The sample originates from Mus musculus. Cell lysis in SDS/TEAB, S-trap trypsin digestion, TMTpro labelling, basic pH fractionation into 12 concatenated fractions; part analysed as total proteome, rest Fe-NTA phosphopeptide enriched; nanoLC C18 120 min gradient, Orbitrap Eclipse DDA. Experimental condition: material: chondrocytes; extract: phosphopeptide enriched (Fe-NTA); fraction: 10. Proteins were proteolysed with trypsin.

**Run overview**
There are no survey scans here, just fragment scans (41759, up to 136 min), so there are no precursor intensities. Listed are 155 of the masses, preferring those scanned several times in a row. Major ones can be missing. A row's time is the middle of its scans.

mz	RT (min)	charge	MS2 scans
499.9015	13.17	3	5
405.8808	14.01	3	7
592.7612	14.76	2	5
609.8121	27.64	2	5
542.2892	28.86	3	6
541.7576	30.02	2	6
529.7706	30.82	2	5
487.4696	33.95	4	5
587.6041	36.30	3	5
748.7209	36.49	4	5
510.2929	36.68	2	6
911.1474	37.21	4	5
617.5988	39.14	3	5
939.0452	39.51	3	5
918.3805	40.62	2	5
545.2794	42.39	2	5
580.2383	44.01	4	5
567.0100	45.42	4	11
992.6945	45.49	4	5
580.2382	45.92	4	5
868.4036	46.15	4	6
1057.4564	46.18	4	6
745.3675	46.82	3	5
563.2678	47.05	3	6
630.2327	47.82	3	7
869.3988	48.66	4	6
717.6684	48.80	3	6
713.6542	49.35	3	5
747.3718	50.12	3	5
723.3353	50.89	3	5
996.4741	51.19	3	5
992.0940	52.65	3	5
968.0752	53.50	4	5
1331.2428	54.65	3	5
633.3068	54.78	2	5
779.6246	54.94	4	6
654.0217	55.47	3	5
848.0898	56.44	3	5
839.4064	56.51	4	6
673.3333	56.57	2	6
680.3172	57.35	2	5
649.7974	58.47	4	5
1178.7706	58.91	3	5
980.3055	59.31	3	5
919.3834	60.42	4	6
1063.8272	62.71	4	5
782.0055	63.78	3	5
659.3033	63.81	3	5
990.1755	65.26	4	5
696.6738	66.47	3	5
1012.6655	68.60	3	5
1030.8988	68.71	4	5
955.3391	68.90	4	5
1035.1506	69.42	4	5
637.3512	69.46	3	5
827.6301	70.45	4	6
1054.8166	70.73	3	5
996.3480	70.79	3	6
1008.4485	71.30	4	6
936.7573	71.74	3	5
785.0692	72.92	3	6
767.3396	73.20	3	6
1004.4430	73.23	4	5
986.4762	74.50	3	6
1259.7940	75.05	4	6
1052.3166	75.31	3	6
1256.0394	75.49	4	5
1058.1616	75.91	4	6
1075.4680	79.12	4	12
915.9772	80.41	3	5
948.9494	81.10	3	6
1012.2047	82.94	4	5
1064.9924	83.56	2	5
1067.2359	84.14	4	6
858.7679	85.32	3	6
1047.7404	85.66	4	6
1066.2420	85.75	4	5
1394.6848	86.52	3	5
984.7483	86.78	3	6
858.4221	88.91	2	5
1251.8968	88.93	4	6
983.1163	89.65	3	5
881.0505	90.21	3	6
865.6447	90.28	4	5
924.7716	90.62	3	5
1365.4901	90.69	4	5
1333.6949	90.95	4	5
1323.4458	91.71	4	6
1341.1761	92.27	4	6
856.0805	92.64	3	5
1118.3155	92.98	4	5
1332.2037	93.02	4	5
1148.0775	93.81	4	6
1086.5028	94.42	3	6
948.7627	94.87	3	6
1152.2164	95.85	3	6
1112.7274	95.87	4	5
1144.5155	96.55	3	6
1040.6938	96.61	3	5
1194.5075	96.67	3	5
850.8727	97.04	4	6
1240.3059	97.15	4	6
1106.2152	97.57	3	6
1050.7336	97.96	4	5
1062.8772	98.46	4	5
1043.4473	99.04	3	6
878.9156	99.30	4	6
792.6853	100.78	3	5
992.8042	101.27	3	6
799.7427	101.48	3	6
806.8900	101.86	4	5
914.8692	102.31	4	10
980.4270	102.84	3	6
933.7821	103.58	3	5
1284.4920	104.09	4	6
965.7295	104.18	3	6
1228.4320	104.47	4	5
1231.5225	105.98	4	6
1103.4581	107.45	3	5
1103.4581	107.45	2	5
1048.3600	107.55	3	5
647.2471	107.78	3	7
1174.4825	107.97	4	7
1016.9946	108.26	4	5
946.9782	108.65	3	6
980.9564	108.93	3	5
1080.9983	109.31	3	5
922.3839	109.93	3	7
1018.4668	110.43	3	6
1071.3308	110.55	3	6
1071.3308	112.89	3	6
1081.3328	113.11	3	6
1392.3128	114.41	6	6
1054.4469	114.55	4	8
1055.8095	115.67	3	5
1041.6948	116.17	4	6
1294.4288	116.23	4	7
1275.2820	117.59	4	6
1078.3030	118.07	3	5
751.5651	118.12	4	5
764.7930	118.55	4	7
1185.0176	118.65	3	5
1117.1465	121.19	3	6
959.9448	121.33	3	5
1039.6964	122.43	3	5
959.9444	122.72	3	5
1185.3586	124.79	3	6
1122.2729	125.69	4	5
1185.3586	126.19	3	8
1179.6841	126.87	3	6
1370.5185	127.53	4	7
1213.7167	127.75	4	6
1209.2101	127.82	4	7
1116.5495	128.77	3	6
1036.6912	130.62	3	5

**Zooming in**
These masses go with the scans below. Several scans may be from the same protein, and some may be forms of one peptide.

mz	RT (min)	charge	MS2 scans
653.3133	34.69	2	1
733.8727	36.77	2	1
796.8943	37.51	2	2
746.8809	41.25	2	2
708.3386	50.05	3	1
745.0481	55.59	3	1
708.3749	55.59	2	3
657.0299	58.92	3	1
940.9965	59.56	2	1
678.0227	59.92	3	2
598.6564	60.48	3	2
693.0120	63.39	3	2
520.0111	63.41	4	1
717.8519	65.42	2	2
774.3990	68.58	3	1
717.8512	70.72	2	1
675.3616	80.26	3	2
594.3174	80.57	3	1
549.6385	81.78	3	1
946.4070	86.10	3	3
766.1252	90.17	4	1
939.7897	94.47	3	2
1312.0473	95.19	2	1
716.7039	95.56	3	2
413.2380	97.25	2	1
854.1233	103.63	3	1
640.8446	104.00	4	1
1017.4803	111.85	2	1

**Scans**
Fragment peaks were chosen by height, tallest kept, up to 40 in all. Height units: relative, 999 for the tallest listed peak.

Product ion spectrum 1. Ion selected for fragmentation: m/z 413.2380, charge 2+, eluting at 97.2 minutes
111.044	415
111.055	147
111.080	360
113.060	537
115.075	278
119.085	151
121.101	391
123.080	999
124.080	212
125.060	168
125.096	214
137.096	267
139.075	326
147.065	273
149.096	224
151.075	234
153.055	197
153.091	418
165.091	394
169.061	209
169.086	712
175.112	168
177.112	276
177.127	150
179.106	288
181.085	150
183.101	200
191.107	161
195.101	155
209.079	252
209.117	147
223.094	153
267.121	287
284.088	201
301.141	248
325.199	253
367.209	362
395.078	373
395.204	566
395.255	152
What it could be: {"(+42.01)-PGRAGVAR": "tentative"}
Ion assignments: 325.199 a3+

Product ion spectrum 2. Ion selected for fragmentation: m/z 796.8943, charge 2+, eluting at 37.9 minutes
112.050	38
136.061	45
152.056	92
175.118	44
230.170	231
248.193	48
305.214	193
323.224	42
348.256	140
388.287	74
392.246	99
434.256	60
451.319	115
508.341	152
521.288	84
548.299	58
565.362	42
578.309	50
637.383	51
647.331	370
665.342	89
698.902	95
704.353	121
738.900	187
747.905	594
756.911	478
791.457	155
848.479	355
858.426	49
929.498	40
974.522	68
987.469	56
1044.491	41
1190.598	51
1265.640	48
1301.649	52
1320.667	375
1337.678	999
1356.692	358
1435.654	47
What it could be: {"(+304.21)-ENSS(+79.97)PENK(+304.21)": "tentative", "(+304.21)-ENS(+79.97)SPENK(+304.21)": "tentative"}
The peaks do not settle the modification site.
Ion assignments under the best match: 747.905 p-H3PO4++, 305.214 whole tag, 791.457 y4+, 704.353 b4-H3PO4+, 451.319 y1+, 434.256 b1+, 548.299 b2+, 565.362 y2+, 1044.491 b7-H3PO4+

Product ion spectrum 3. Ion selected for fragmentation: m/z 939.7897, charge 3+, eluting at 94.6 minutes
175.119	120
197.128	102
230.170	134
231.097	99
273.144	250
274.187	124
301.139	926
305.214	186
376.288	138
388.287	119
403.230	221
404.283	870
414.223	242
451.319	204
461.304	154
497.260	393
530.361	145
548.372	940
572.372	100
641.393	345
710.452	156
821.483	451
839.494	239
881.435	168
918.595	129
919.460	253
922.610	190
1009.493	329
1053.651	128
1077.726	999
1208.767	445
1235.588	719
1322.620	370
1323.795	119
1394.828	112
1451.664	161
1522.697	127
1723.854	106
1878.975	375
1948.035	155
What it could be: {"(+304.21)-VPAS(+79.97)PTLSSAAESPEGASLYDEVR": "confident"}
Ion assignments: 404.283 b1+, 1235.588 y11+, 1322.620 y12+, 641.393 b4-H3PO4+, 1009.493 y9+, 919.460 b6-H2O+, 839.494 b6-H3PO4+, 403.230 y3+, 305.214 whole tag, 881.435 y7+, 1451.664 y13+, 376.288 a1+, 1522.697 y14+, 274.187 y2+, 175.119 y1+, 572.372 b3+

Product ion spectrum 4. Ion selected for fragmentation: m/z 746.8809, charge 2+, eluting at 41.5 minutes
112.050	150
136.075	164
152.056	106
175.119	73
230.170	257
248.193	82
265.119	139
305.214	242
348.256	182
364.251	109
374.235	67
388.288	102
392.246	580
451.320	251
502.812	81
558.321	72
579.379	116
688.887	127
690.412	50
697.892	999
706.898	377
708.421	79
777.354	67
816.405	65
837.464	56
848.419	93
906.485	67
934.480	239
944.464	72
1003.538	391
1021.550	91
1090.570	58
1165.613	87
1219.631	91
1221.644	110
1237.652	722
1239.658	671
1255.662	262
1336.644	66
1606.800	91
What it could be: {"(+304.21)-SPS(+79.97)EEQK(+304.21)": "fairly confident"}
Ion assignments: 697.892 p-H3PO4++, 392.246 b1+, 1003.538 y6-H3PO4+, 451.320 y1+, 305.214 whole tag, 579.379 y2+, 364.251 a1+, 708.421 y3+, 558.321 b3-H3PO4+, 944.464 b6-H3PO4+, 906.485 y5-H3PO4+, 816.405 b5-H3PO4+, 837.464 y4+, 690.412 y3-H2O+

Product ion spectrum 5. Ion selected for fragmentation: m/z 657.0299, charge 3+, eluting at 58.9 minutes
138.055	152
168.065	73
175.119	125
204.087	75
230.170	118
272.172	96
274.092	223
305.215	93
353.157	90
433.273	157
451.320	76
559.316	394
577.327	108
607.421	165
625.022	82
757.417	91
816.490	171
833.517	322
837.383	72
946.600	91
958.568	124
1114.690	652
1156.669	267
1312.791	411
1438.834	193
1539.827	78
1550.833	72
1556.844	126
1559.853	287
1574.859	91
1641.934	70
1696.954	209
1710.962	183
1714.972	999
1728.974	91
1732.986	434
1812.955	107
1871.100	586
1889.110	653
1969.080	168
What it could be: {"(+304.21)-QGS(+79.97)PTPALPEK(+304.21)R": "fairly confident", "(+304.21)-QGSPT(+79.97)PALPEK(+304.21)R": "doubtful"}
The peaks do not settle the modification site.
Ion assignments under the best match: 1114.690 y7+, 1312.791 y9+, 559.316 b3-H3PO4+, 833.517 y4+, 1438.834 y11-H3PO4+, 816.490 y4-NH3+, 1969.080 p+, 607.421 y2+, 433.273 b1+, 175.119 y1+, 305.215 whole tag, 757.417 b5-H3PO4+, 946.600 y5+, 837.383 b5-H2O+

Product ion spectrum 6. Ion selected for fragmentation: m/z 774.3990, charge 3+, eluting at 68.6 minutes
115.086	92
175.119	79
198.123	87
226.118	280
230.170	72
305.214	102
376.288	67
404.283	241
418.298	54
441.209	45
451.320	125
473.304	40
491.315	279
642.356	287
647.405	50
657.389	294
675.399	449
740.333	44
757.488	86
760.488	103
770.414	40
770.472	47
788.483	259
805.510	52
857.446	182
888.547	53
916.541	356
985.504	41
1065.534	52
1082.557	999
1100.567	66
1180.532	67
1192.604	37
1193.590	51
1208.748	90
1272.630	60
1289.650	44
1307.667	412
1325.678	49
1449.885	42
What it could be: {"(+304.21)-VSPSIQPQPQSQPTS(+79.97)LSR": "tentative", "(+304.21)-VSPSIQPQPQSQPTSLS(+79.97)R": "doubtful", "(+304.21)-VSPSIQPQPQSQPT(+79.97)SLSR": "doubtful"}
The peaks do not settle the modification site.
Ion assignments under the best match: 1082.557 y10-H3PO4+, 675.399 b4+, 1307.667 y12-H3PO4+, 916.541 b6+, 657.389 b4-H2O+, 642.356 y6-H3PO4+, 226.118 internal QP, 491.315 b2+, 788.483 b5+, 404.283 b1+, 857.446 y8-H3PO4+, 760.488 a5+, 305.214 whole tag, 198.123 internal QP-CO, 175.119 y1+, 1180.532 y10+, 376.288 a1+, 888.547 a6+, 647.405 a4+, 770.472 b5-H2O+, 441.209 internal QPQS, 740.333 y6+, 985.504 y9-H3PO4+, 473.304 b2-H2O+, 770.414 y7-H3PO4+

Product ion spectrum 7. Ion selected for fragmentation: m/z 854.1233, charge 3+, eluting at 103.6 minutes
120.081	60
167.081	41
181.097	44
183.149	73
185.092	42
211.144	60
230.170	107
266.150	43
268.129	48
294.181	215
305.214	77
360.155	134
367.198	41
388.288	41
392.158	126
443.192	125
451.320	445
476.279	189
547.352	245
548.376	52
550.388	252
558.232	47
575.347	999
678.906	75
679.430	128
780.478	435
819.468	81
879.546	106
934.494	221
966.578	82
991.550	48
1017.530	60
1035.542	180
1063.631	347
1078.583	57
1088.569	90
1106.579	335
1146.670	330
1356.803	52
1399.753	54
What it could be: {"(+304.21)-GGGVPFDTAPLT(+79.97)PSVTEVK(+304.21)": "confident"}
Ion assignments: 575.347 b4+, 451.320 y1+, 780.478 y4+, 1063.631 y7+, 1106.579 b9+, 1146.670 y8-H3PO4+, 550.388 y2+, 547.352 a4+, 934.494 b7+, 476.279 b3+, 1035.542 b8+, 360.155 internal PFD, 679.430 y3+, 392.158 internal PLT(+79.97), 879.546 y5+, 1088.569 b9-H2O+, 966.578 y6+, 819.468 b6+, 305.214 whole tag, 678.906 y10-H3PO4++, 183.149 internal PL-CO, 211.144 internal PL, 120.081 Imm-F, 1017.530 b8-H2O+, 1078.583 a9+, 1399.753 b12-H3PO4+, 1356.803 y10-H3PO4+, 185.092 internal PS, 167.081 internal PS-H2O

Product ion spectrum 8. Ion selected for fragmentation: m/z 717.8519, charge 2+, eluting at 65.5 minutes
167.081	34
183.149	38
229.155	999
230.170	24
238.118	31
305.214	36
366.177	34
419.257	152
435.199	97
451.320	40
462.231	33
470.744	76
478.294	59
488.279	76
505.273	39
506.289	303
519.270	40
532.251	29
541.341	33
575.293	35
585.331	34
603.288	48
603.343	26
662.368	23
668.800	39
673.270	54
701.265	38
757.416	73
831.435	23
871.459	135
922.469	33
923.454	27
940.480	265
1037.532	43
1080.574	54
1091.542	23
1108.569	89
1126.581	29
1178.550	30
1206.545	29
What it could be: {"(+304.21)-NSPPGNS(+79.97)PAPL": "confident"}
Ion assignments: 229.155 y2+, 506.289 b2+, 940.480 b7-H3PO4+, 419.257 b1+, 871.459 b6+, 1108.569 b9-H3PO4+, 488.279 b2-H2O+, 757.416 b5+, 478.294 a2+, 1037.532 b8-H3PO4+, 305.214 whole tag, 585.331 b3-H2O+, 366.177 internal PPGN, 1178.550 a9+, 1206.545 b9+, 603.343 b3+, 831.435 y9-H3PO4+

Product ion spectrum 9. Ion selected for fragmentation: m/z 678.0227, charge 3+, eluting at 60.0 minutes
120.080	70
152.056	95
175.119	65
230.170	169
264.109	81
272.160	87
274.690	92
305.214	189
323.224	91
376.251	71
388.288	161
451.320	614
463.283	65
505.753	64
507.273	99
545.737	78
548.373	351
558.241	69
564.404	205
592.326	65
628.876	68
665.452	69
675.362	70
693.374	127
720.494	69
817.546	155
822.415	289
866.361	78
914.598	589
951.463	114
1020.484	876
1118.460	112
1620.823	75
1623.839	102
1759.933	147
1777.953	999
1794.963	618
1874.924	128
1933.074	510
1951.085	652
What it could be: {"(+304.21)-SDC(+57.02)QRS(+79.97)PPGVLK(+304.21)": "confident"}
Ion assignments: 1020.484 b6-H3PO4+, 451.320 y1+, 914.598 y6+, 564.404 y2+, 305.214 whole tag, 817.546 y5+, 951.463 b5+, 1118.460 b6+, 507.273 b2+, 720.494 y4+

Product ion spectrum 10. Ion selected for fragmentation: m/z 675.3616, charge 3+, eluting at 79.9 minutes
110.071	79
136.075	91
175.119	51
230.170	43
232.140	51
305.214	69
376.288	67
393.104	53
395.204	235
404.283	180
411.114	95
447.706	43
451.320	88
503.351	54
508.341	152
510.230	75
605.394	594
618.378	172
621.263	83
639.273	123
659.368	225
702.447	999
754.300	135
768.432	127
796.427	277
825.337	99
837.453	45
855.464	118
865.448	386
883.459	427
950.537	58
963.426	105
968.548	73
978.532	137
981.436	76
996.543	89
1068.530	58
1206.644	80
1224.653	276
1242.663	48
What it could be: {"(+304.21)-VGS(+79.97)EHSLLDPPGK(+304.21)": "confident"}
Ion assignments: 702.447 y4+, 605.394 y3+, 883.459 b6-H3PO4+, 796.427 b5-H3PO4+, 1224.653 b9-H3PO4+, 659.368 b4-H3PO4+, 404.283 b1+, 508.341 y2+, 963.426 b6-H2O+, 996.543 b7-H3PO4+, 451.320 y1+, 110.071 Imm-H, 981.436 b6+, 305.214 whole tag, 376.288 a1+, 447.706 b5++

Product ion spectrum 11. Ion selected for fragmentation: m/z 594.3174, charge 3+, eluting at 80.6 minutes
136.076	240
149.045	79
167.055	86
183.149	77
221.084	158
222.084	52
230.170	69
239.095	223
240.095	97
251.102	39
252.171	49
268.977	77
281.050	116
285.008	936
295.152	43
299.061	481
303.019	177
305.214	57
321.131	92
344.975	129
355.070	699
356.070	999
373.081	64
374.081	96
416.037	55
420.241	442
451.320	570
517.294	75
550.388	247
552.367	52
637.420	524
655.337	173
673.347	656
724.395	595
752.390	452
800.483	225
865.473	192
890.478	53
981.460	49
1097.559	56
What it could be: {"(+304.21)-DPSS(+79.97)PLYSVK(+304.21)": "leaning", "(+304.21)-DPS(+79.97)SPLYSVK(+304.21)": "doubtful"}
The peaks do not settle the modification site.
Ion assignments under the best match: 673.347 b4-H3PO4+, 451.320 y1+, 637.420 y3+, 420.241 b1+, 550.388 y2+, 136.076 Imm-Y, 800.483 y4+, 517.294 b2+, 305.214 whole tag, 981.460 b6+

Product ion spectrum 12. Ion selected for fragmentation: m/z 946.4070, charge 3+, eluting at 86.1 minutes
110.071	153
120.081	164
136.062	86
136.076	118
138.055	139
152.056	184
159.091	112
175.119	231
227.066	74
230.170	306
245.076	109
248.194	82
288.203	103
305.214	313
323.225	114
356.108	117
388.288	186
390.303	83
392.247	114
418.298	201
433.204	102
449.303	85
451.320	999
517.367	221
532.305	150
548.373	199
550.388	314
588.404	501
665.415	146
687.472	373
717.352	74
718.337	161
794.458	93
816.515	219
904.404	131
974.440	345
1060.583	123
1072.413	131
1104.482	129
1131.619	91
What it could be: no reliable match

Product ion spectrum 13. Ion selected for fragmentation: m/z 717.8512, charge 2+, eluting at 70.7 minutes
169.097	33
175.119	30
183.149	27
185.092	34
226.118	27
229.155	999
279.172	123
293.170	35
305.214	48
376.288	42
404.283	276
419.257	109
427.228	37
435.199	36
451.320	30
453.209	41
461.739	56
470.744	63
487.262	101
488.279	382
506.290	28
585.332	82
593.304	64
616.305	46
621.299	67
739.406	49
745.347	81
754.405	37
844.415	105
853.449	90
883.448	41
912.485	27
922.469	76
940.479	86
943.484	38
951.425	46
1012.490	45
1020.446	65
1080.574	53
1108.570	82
What it could be: {"(+304.21)-NS(+79.97)PPGNSPAPL": "confident"}
Ion assignments: 229.155 y2+, 488.279 b2-H3PO4+, 419.257 b1+, 853.449 b6-H3PO4+, 940.479 b7-H3PO4+, 585.332 b3-H3PO4+, 1108.570 b9-H3PO4+, 1020.446 b7-H2O+, 739.406 b5-H3PO4+, 305.214 whole tag, 951.425 b6+, 453.209 internal PPGNS, 185.092 internal SP, 169.097 internal PA

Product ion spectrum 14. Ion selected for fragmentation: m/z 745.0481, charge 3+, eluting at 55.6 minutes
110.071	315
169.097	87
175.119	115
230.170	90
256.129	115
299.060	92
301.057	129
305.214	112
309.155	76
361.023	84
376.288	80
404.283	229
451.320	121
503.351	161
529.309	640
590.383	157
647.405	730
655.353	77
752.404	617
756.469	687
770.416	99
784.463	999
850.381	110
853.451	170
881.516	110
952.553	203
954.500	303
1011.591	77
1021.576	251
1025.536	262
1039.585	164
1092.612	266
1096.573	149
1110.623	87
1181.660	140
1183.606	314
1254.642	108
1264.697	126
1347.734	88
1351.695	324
What it could be: {"(+304.21)-VVSGHPASAATTPGS(+79.97)PSLGR": "confident"}
Ion assignments: 784.463 b5+, 647.405 b4+, 756.469 a5+, 529.309 y5+, 752.404 y8-H3PO4+, 1351.695 y15-H3PO4+, 110.071 Imm-H, 1183.606 y13-H3PO4+, 954.500 y10-H3PO4+, 1092.612 b9-H2O+, 1025.536 y11-H3PO4+, 1021.576 b8-H2O+, 404.283 b1+, 952.553 b7+, 853.451 y9-H3PO4+, 1039.585 b8+, 503.351 b2+, 590.383 b3+, 1096.573 y12-H3PO4+, 1181.660 b10+, 1264.697 b11-H2O+, 175.119 y1+, 256.129 internal PAS, 305.214 whole tag, 881.516 b6+, 850.381 y8+, 1254.642 y14-H3PO4+, 169.097 internal PA, 1110.623 b9+, 376.288 a1+, 655.353 y7-H3PO4+, 1011.591 a8+

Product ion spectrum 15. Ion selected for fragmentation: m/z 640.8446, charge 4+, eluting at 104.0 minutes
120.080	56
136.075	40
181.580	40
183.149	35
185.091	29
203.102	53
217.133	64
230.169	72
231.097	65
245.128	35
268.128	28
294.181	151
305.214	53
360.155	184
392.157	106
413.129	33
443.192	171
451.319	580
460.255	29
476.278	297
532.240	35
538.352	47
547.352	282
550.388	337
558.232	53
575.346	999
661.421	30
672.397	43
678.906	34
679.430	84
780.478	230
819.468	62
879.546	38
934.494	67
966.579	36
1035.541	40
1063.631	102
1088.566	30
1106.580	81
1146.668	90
The same neutral mass as scan 7, at another charge and at about the same time. Shared peaks include that scan's b9+, y1+, y2+, y3+, y4+, y5+, y6+ and y7+.
What it could be: {"(+304.21)-GGGVPFDTAPLT(+79.97)PSVTEVK(+304.21)": "confident"}
Ion assignments: 575.346 b4+, 451.319 y1+, 550.388 y2+, 476.278 b3+, 547.352 a4+, 780.478 y4+, 360.155 internal PFD, 392.157 internal PLT(+79.97), 1063.631 y7+, 1146.668 y8-H3PO4+, 679.430 y3+, 1106.580 b9+, 934.494 b7+, 231.097 internal TE, 217.133 internal PF-CO, 819.468 b6+, 120.080 Imm-F, 203.102 internal TE-CO, 305.214 whole tag, 672.397 b5+, 1035.541 b8+, 879.546 y5+, 966.579 y6+, 532.240 internal PFDTA, 245.128 internal PF, 678.906 y10-H3PO4++, 661.421 y3-H2O+, 1088.566 b9-H2O+, 185.091 internal PS

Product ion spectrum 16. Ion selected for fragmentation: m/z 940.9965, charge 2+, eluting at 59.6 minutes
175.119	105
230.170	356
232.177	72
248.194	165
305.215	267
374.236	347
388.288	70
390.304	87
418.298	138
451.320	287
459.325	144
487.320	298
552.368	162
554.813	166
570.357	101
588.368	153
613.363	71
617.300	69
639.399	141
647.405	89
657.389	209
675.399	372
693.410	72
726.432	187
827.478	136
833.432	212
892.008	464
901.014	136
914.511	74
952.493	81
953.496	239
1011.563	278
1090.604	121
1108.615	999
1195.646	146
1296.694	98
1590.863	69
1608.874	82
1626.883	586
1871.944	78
What it could be: {"(+304.21)-S(+79.97)ITSPPSTSSTK(+304.21)": "confident"}
Ion assignments: 1108.615 y8+, 892.008 p-H3PO4++, 675.399 b4-H3PO4+, 487.320 b2-H3PO4+, 451.320 y1+, 1011.563 y7+, 305.215 whole tag, 726.432 y4+, 554.813 y8++, 552.368 y2+, 588.368 b3-H3PO4+, 1195.646 y9+, 639.399 y3+, 827.478 y5+, 1090.604 y8-H2O+, 1296.694 y10+, 914.511 y6+

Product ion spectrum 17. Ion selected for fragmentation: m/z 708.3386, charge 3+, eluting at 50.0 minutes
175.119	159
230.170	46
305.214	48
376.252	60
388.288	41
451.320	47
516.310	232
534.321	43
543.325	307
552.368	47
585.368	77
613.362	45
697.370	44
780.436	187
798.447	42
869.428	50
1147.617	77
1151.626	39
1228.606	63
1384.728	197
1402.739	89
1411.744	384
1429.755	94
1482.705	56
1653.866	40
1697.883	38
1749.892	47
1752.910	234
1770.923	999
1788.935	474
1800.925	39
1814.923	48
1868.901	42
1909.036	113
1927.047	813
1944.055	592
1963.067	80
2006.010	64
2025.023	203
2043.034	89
What it could be: {"(+304.21)-AAS(+79.97)PYSQRPAS(+79.97)PTAVR": "tentative", "(+304.21)-AASPYS(+79.97)QRPAS(+79.97)PTAVR": "doubtful"}
The peaks do not settle the modification site.
Ion assignments under the best match: 1411.744 y13-H3PO4+, 543.325 y5+, 516.310 b3-H3PO4+, 780.436 y8-H3PO4+, 175.119 y1+, 1147.617 b8-H3PO4+, 376.252 b1+, 1482.705 b11-H3PO4+, 305.214 whole tag, 613.362 b4-H3PO4+, 1151.626 y11-H3PO4+

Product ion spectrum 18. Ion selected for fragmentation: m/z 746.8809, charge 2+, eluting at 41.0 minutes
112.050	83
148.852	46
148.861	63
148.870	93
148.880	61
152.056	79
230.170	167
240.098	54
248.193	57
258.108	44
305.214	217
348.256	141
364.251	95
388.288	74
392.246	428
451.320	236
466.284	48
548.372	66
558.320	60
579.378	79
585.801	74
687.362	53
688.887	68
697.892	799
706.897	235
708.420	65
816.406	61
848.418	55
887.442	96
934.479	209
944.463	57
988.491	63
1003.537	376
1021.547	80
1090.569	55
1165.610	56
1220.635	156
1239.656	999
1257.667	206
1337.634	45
Same precursor as scan 4 and at about the same time. The peaks in common include that scan's b1+, y1+, y2+ and y3+.
What it could be: {"(+304.21)-SPS(+79.97)EEQK(+304.21)": "fairly confident", "(+304.21)-S(+79.97)PSEEQK(+304.21)": "doubtful"}
The peaks do not settle the modification site.
Ion assignments under the best match: 697.892 p-H3PO4++, 392.246 b1+, 1003.537 y6-H3PO4+, 451.320 y1+, 305.214 whole tag, 364.251 a1+, 579.378 y2+, 708.420 y3+, 816.406 b5-H3PO4+, 558.320 b3-H3PO4+, 944.463 b6-H3PO4+, 687.362 b4-H3PO4+

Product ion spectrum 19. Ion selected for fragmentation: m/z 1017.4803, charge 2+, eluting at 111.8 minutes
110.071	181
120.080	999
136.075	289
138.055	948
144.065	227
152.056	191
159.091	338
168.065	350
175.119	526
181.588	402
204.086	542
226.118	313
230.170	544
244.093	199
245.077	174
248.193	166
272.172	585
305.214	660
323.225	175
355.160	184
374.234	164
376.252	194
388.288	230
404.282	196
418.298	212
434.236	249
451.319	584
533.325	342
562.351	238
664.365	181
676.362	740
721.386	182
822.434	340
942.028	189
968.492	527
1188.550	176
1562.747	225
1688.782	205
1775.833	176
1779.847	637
What it could be: {"(+304.21)-S(+79.97)FLNYYADLETSAR": "fairly confident"}
Ion assignments: 120.080 Imm-F, 676.362 y6+, 305.214 whole tag, 968.492 p-H3PO4++, 175.119 y1+, 136.075 Imm-Y, 434.236 y4+, 1562.747 y13+, 1188.550 y10+

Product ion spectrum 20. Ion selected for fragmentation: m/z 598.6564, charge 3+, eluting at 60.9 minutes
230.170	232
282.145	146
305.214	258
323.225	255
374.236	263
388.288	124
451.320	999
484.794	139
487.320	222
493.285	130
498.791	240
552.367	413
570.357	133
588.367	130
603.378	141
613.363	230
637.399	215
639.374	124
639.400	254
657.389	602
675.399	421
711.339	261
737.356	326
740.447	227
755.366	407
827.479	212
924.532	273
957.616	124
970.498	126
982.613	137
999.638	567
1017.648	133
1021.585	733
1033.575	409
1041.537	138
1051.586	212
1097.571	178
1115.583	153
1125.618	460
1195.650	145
What it could be: {"(+304.21)-S(+79.97)ITSPPSTSTK(+304.21)": "fairly confident", "(+304.21)-SITS(+79.97)PPSTSTK(+304.21)": "doubtful"}
The peaks do not settle the modification site.
Ion assignments under the best match: 451.320 y1+, 1021.585 y7+, 675.399 b4-H3PO4+, 552.367 y2+, 755.366 b4-H2O+, 924.532 y6+, 305.214 whole tag, 639.400 y3+, 740.447 y4+, 487.320 b2-H3PO4+, 827.479 y5+, 282.145 internal SPP, 588.367 b3-H3PO4+

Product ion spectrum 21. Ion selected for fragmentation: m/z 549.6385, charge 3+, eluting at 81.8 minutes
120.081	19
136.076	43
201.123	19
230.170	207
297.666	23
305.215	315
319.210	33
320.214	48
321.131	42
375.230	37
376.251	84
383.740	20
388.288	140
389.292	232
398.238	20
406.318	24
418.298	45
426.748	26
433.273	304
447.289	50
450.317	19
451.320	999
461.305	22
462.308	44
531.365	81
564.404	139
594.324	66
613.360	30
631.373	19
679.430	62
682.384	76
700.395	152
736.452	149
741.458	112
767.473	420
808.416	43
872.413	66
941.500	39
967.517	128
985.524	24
What it could be: {"(+304.21)-AGPTS(+79.97)LGDIK(+304.21)": "fairly confident"}
Ion assignments: 451.320 y1+, 305.215 whole tag, 433.273 b2+, 700.395 b5-H3PO4+, 736.452 y4+, 564.404 y2+, 376.251 b1+, 679.430 y3+, 613.360 b4-H2O+, 985.524 b8-H3PO4+, 631.373 b4+

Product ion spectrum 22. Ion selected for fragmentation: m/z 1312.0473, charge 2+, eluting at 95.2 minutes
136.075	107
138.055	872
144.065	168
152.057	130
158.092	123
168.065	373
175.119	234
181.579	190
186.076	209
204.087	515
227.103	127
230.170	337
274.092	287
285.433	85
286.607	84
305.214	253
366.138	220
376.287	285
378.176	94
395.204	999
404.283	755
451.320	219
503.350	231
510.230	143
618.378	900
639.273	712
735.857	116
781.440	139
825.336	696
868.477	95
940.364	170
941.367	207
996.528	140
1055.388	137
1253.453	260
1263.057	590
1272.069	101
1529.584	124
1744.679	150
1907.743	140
What it could be: no peptide assigned

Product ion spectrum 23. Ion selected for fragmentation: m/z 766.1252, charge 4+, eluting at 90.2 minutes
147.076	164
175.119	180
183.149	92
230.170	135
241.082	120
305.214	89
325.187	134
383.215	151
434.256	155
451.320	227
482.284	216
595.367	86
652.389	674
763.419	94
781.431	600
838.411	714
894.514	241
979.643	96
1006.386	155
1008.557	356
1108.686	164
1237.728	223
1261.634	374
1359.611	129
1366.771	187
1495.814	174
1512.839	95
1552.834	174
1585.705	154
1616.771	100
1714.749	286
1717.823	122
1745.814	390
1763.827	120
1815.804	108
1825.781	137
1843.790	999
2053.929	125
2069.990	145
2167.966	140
What it could be: {"(+304.21)-ETTSDPSRT(+79.97)PEEEPLNLEGLVAHR": "leaning", "(+304.21)-ETTSDPS(+79.97)RTPEEEPLNLEGLVAHR": "doubtful"}
The peaks do not settle the modification site.
Ion assignments under the best match: 1843.790 b13+, 838.411 b5+, 652.389 y6+, 781.431 y7+, 1745.814 b13-H3PO4+, 1261.634 b9-H3PO4+, 1008.557 y9+, 1714.749 b12+, 894.514 y8+, 482.284 y4+, 175.119 y1+, 434.256 b1+, 1585.705 b11+, 383.215 y3+, 2069.990 b16-H3PO4+, 2167.966 b16+, 1825.781 b13-H2O+, 325.187 internal PLN, 1359.611 b9+, 2053.929 b15+, 1815.804 a13+, 1616.771 b12-H3PO4+, 763.419 y7-H2O+, 305.214 whole tag, 595.367 y5+

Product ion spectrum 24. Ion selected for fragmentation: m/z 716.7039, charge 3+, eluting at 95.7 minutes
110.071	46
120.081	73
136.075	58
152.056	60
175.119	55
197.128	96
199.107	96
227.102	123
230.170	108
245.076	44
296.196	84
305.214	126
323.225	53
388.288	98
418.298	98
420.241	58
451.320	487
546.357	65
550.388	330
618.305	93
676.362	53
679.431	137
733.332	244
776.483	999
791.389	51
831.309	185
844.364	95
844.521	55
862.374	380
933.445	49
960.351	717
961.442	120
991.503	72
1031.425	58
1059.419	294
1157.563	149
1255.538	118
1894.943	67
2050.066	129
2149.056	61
What it could be: {"(+304.21)-DS(+79.97)EDEVLTVPEVK(+304.21)": "confident"}
Ion assignments: 776.483 y4+, 960.351 b5+, 451.320 y1+, 862.374 b5-H3PO4+, 550.388 y2+, 1059.419 b6+, 733.332 b4-H3PO4+, 831.309 b4+, 679.431 y3+, 305.214 whole tag, 227.102 internal PE, 961.442 b6-H3PO4+, 1255.538 b8-H2O+, 197.128 internal VP, 199.107 internal PE-CO, 618.305 b3-H3PO4+, 1031.425 a6+, 420.241 b1+, 245.076 internal ED

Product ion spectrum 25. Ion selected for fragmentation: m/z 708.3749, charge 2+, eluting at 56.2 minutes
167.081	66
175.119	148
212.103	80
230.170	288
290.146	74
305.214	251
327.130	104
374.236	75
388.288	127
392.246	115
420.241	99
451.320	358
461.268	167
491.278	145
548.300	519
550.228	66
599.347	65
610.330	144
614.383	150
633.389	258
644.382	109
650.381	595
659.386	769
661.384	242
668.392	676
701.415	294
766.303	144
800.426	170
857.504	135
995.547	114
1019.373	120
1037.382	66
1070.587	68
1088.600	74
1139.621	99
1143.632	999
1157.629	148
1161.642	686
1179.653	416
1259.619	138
What it could be: {"(+304.21)-SS(+79.97)GVSYK(+304.21)": "fairly confident"}
Ion assignments: 659.386 p-H3PO4++, 451.320 y1+, 701.415 y3+, 305.214 whole tag, 461.268 b2-H3PO4+, 614.383 y2+, 857.504 y5+, 392.246 b1+

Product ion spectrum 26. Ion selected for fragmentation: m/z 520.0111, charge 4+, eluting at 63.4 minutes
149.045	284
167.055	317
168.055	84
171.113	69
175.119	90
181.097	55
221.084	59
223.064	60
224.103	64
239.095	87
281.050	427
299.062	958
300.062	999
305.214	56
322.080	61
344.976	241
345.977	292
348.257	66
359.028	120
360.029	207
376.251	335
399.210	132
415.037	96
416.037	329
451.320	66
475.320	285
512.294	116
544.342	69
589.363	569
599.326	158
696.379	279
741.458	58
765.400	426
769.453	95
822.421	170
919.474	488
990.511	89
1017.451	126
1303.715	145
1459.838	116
What it could be: {"(+304.21)-AVNPTMAAPGS(+79.97)PSLSHR": "confident"}
Ion assignments: 589.363 b3+, 919.474 y9-H3PO4+, 765.400 y7-H3PO4+, 376.251 b1+, 475.320 b2+, 696.379 y6+, 822.421 y8-H3PO4+, 599.326 y5+, 399.210 y3+, 1017.451 y9+, 512.294 y4+, 769.453 b5-H2O+, 175.119 y1+, 990.511 y10-H3PO4+, 348.257 a1+, 322.080 internal PGS(+79.97), 305.214 whole tag

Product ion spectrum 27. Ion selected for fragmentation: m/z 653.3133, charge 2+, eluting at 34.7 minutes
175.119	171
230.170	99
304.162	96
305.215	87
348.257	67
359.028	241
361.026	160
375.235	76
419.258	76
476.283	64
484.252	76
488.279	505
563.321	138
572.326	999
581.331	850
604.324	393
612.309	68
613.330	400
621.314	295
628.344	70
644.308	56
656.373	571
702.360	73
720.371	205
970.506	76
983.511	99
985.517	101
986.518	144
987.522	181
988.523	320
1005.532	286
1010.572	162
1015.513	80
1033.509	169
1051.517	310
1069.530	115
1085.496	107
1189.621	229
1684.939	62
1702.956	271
What it could be: {"(+304.21)-NS(+79.97)PM(+15.99)TISR": "confident"}
Ion assignments: 656.373 y6-CH4SO+, 488.279 b2-H3PO4+, 604.324 p-H3PO4++, 621.314 p-CH4SO++, 720.371 y6+, 175.119 y1+, 305.215 whole tag, 419.258 b1+, 375.235 y3+, 702.360 y6-H2O+, 476.283 y4+, 644.308 p-H2O++

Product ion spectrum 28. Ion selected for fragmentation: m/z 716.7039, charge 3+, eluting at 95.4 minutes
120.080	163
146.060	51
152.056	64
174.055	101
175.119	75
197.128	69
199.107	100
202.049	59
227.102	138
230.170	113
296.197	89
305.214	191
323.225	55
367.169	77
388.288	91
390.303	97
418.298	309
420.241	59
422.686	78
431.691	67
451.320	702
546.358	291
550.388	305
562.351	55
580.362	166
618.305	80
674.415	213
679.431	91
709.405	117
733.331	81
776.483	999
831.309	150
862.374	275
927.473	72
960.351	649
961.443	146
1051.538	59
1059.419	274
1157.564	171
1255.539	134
Same precursor as scan 24 and at about the same time. Recurring here: that scan's b1+, b4+, b5+, b6+, y1+, y2+, y3+ and y4+.
What it could be: {"(+304.21)-DS(+79.97)EDEVLTVPEVK(+304.21)": "confident"}
Ion assignments: 776.483 y4+, 451.320 y1+, 960.351 b5+, 550.388 y2+, 862.374 b5-H3PO4+, 1059.419 b6+, 305.214 whole tag, 831.309 b4+, 961.443 b6-H3PO4+, 227.102 internal PE, 1255.539 b8-H2O+, 199.107 internal PE-CO, 679.431 y3+, 733.331 b4-H3PO4+, 618.305 b3-H3PO4+, 197.128 internal VP, 420.241 b1+

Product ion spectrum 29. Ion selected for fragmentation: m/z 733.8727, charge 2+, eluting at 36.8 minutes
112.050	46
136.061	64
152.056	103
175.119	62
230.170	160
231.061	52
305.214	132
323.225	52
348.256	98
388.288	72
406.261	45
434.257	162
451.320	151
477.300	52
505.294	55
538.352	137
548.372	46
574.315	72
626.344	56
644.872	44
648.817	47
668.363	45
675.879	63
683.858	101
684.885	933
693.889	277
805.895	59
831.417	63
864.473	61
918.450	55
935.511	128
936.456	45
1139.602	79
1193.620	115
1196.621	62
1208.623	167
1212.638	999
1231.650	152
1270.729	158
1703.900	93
What it could be: {"(+304.21)-EAS(+79.97)QESK(+304.21)": "confident"}
Ion assignments: 684.885 p-H3PO4++, 434.257 b1+, 451.320 y1+, 538.352 y2+, 305.214 whole tag, 935.511 y6-H3PO4+, 574.315 b3-H3PO4+, 831.417 b5-H3PO4+, 864.473 y5-H3PO4+, 918.450 b6-H3PO4+, 505.294 b2+, 477.300 a2+, 406.261 a1+

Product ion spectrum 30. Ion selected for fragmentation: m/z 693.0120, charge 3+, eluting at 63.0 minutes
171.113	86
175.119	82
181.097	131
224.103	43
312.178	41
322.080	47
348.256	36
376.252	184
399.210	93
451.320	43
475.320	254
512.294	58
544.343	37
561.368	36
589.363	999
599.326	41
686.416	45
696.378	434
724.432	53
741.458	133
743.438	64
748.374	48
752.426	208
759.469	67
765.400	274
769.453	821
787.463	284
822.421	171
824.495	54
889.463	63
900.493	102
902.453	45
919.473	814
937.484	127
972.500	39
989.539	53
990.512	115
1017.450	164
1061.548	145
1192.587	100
The same neutral mass as scan 26, at another charge and at about the same time. The peaks in common include scan 26's b2+, b3+, y1+, y3+, y4+, y5+, y6+ and y9+.
What it could be: {"(+304.21)-AVNPTMAAPGS(+79.97)PSLSHR": "confident"}
Ion assignments: 589.363 b3+, 769.453 b5-H2O+, 919.473 y9-H3PO4+, 696.378 y6+, 787.463 b5+, 765.400 y7-H3PO4+, 475.320 b2+, 376.252 b1+, 822.421 y8-H3PO4+, 1017.450 y9+, 1061.548 y11-H3PO4+, 990.512 y10-H3PO4+, 900.493 b6-H2O+, 1192.587 y12-H3PO4+, 399.210 y3+, 175.119 y1+, 759.469 a5+, 512.294 y4+, 989.539 b7+, 322.080 internal PGS(+79.97), 686.416 b4+, 312.178 y2+, 599.326 y5+, 561.368 a3+, 348.256 a1+

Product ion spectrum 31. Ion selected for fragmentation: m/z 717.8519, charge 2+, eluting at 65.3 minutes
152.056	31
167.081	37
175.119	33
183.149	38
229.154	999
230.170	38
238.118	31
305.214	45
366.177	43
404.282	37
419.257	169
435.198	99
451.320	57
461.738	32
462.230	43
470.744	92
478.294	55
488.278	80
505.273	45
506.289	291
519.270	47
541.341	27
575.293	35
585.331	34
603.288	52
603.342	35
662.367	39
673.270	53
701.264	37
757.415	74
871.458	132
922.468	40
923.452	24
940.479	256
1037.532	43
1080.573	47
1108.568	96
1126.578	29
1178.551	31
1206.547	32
The same precursor as scan 8 and at about the same time. The peaks in common include scan 8's b1+, b2+, b3+, b5+, b6+, b9+ and y2+.
What it could be: {"(+304.21)-NSPPGNS(+79.97)PAPL": "confident"}
Ion assignments: 229.154 y2+, 506.289 b2+, 940.479 b7-H3PO4+, 419.257 b1+, 871.458 b6+, 1108.568 b9-H3PO4+, 488.278 b2-H2O+, 757.415 b5+, 478.294 a2+, 305.214 whole tag, 1037.532 b8-H3PO4+, 366.177 internal PPGN, 603.342 b3+, 585.331 b3-H2O+, 1206.547 b9+, 1178.551 a9+

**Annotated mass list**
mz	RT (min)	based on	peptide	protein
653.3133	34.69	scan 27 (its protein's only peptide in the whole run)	(+304.21)-NS(+79.97)PM(+15.99)TISR	Terf2 (rests on one peptide)
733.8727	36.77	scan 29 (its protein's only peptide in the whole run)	(+304.21)-EAS(+79.97)QESK(+304.21)	Nrp2 (rests on one peptide)
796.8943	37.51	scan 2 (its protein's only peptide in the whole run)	(+304.21)-ENSS(+79.97)PENK(+304.21) (site uncertain)	Dtl (rests on one peptide)
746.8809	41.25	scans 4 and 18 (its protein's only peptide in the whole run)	(+304.21)-SPS(+79.97)EEQK(+304.21)	Cir1 (rests on one peptide)
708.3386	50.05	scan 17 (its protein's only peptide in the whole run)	(+304.21)-AAS(+79.97)PYSQRPAS(+79.97)PTAVR (uncertain)	Pkp4, if the peptide is right (rests on one peptide)
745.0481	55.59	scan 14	(+304.21)-VVSGHPASAATTPGS(+79.97)PSLGR	Tns1
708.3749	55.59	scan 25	(+304.21)-SS(+79.97)GVSYK(+304.21)	Igf2r
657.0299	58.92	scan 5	(+304.21)-QGS(+79.97)PTPALPEK(+304.21)R (site uncertain)	Tns1
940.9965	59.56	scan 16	(+304.21)-S(+79.97)ITSPPSTSSTK(+304.21)	Nfix (or a close relative)
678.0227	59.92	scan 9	(+304.21)-SDC(+57.02)QRS(+79.97)PPGVLK(+304.21)	Trafd1
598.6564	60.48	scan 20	(+304.21)-S(+79.97)ITSPPSTSTK(+304.21) (site uncertain)	a variant or close relative of Nfix
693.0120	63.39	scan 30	(+304.21)-AVNPTMAAPGS(+79.97)PSLSHR	Tns1
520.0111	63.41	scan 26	(+304.21)-AVNPTMAAPGS(+79.97)PSLSHR	Tns1
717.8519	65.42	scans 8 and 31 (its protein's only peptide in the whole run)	(+304.21)-NSPPGNS(+79.97)PAPL	Peg10 (rests on one peptide)
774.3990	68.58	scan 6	(+304.21)-VSPSIQPQPQSQPTS(+79.97)LSR (site uncertain)	Tns1
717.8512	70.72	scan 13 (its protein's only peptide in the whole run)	(+304.21)-NS(+79.97)PPGNSPAPL	Peg10 (rests on one peptide)
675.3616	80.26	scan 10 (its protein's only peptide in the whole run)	(+304.21)-VGS(+79.97)EHSLLDPPGK(+304.21)	Erbin (rests on one peptide)
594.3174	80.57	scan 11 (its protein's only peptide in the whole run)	(+304.21)-DPSS(+79.97)PLYSVK(+304.21) (site uncertain)	Ddx19a (or a close relative) (rests on one peptide)
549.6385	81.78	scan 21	(+304.21)-AGPTS(+79.97)LGDIK(+304.21)	Trafd1
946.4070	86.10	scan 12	unlabelled	-
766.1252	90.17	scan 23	(+304.21)-ETTSDPSRT(+79.97)PEEEPLNLEGLVAHR (site uncertain)	Tns1
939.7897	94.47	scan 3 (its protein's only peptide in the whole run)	(+304.21)-VPAS(+79.97)PTLSSAAESPEGASLYDEVR	Sox11 (rests on one peptide)
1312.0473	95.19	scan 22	unlabelled	-
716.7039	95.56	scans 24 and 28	(+304.21)-DS(+79.97)EDEVLTVPEVK(+304.21)	Igf2r
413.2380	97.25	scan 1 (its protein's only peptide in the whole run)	(+42.01)-PGRAGVAR (uncertain)	Adam19, if the peptide is right (rests on one peptide)
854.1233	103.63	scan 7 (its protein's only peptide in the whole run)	(+304.21)-GGGVPFDTAPLT(+79.97)PSVTEVK(+304.21)	Ercc5 (rests on one peptide)
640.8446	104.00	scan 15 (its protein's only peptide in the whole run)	(+304.21)-GGGVPFDTAPLT(+79.97)PSVTEVK(+304.21)	Ercc5 (rests on one peptide)
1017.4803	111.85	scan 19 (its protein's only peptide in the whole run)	(+304.21)-S(+79.97)FLNYYADLETSAR	Apbb2 (rests on one peptide)

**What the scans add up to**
- Scans 5, 6, 14, 23, 26 and 30: 5 peptides of Tensin-1 (Tns1, E9Q0S6). These scans cover residues 153-170, 1007-1030, 1353-1369, 1383-1402 and 1533-1544 of its 1888 residues.
- Scans 9 and 21: 2 peptides of TRAF-type zinc finger domain-containing protein 1 (Trafd1, Q3UDK1). These scans cover residues 274-283 and 473-484 of its 580 residues.
- Scans 16 and 20: 2 peptides of Isoform NFIX2 of Nuclear factor 1 X-type (Nfix, P70257-2) or of its close relatives.
- Scans 24, 25 and 28: 2 peptides of Cation-independent mannose-6-phosphate receptor (Igf2r, Q07113). These scans cover residues 2336-2342 and 2400-2412 of its 2483 residues.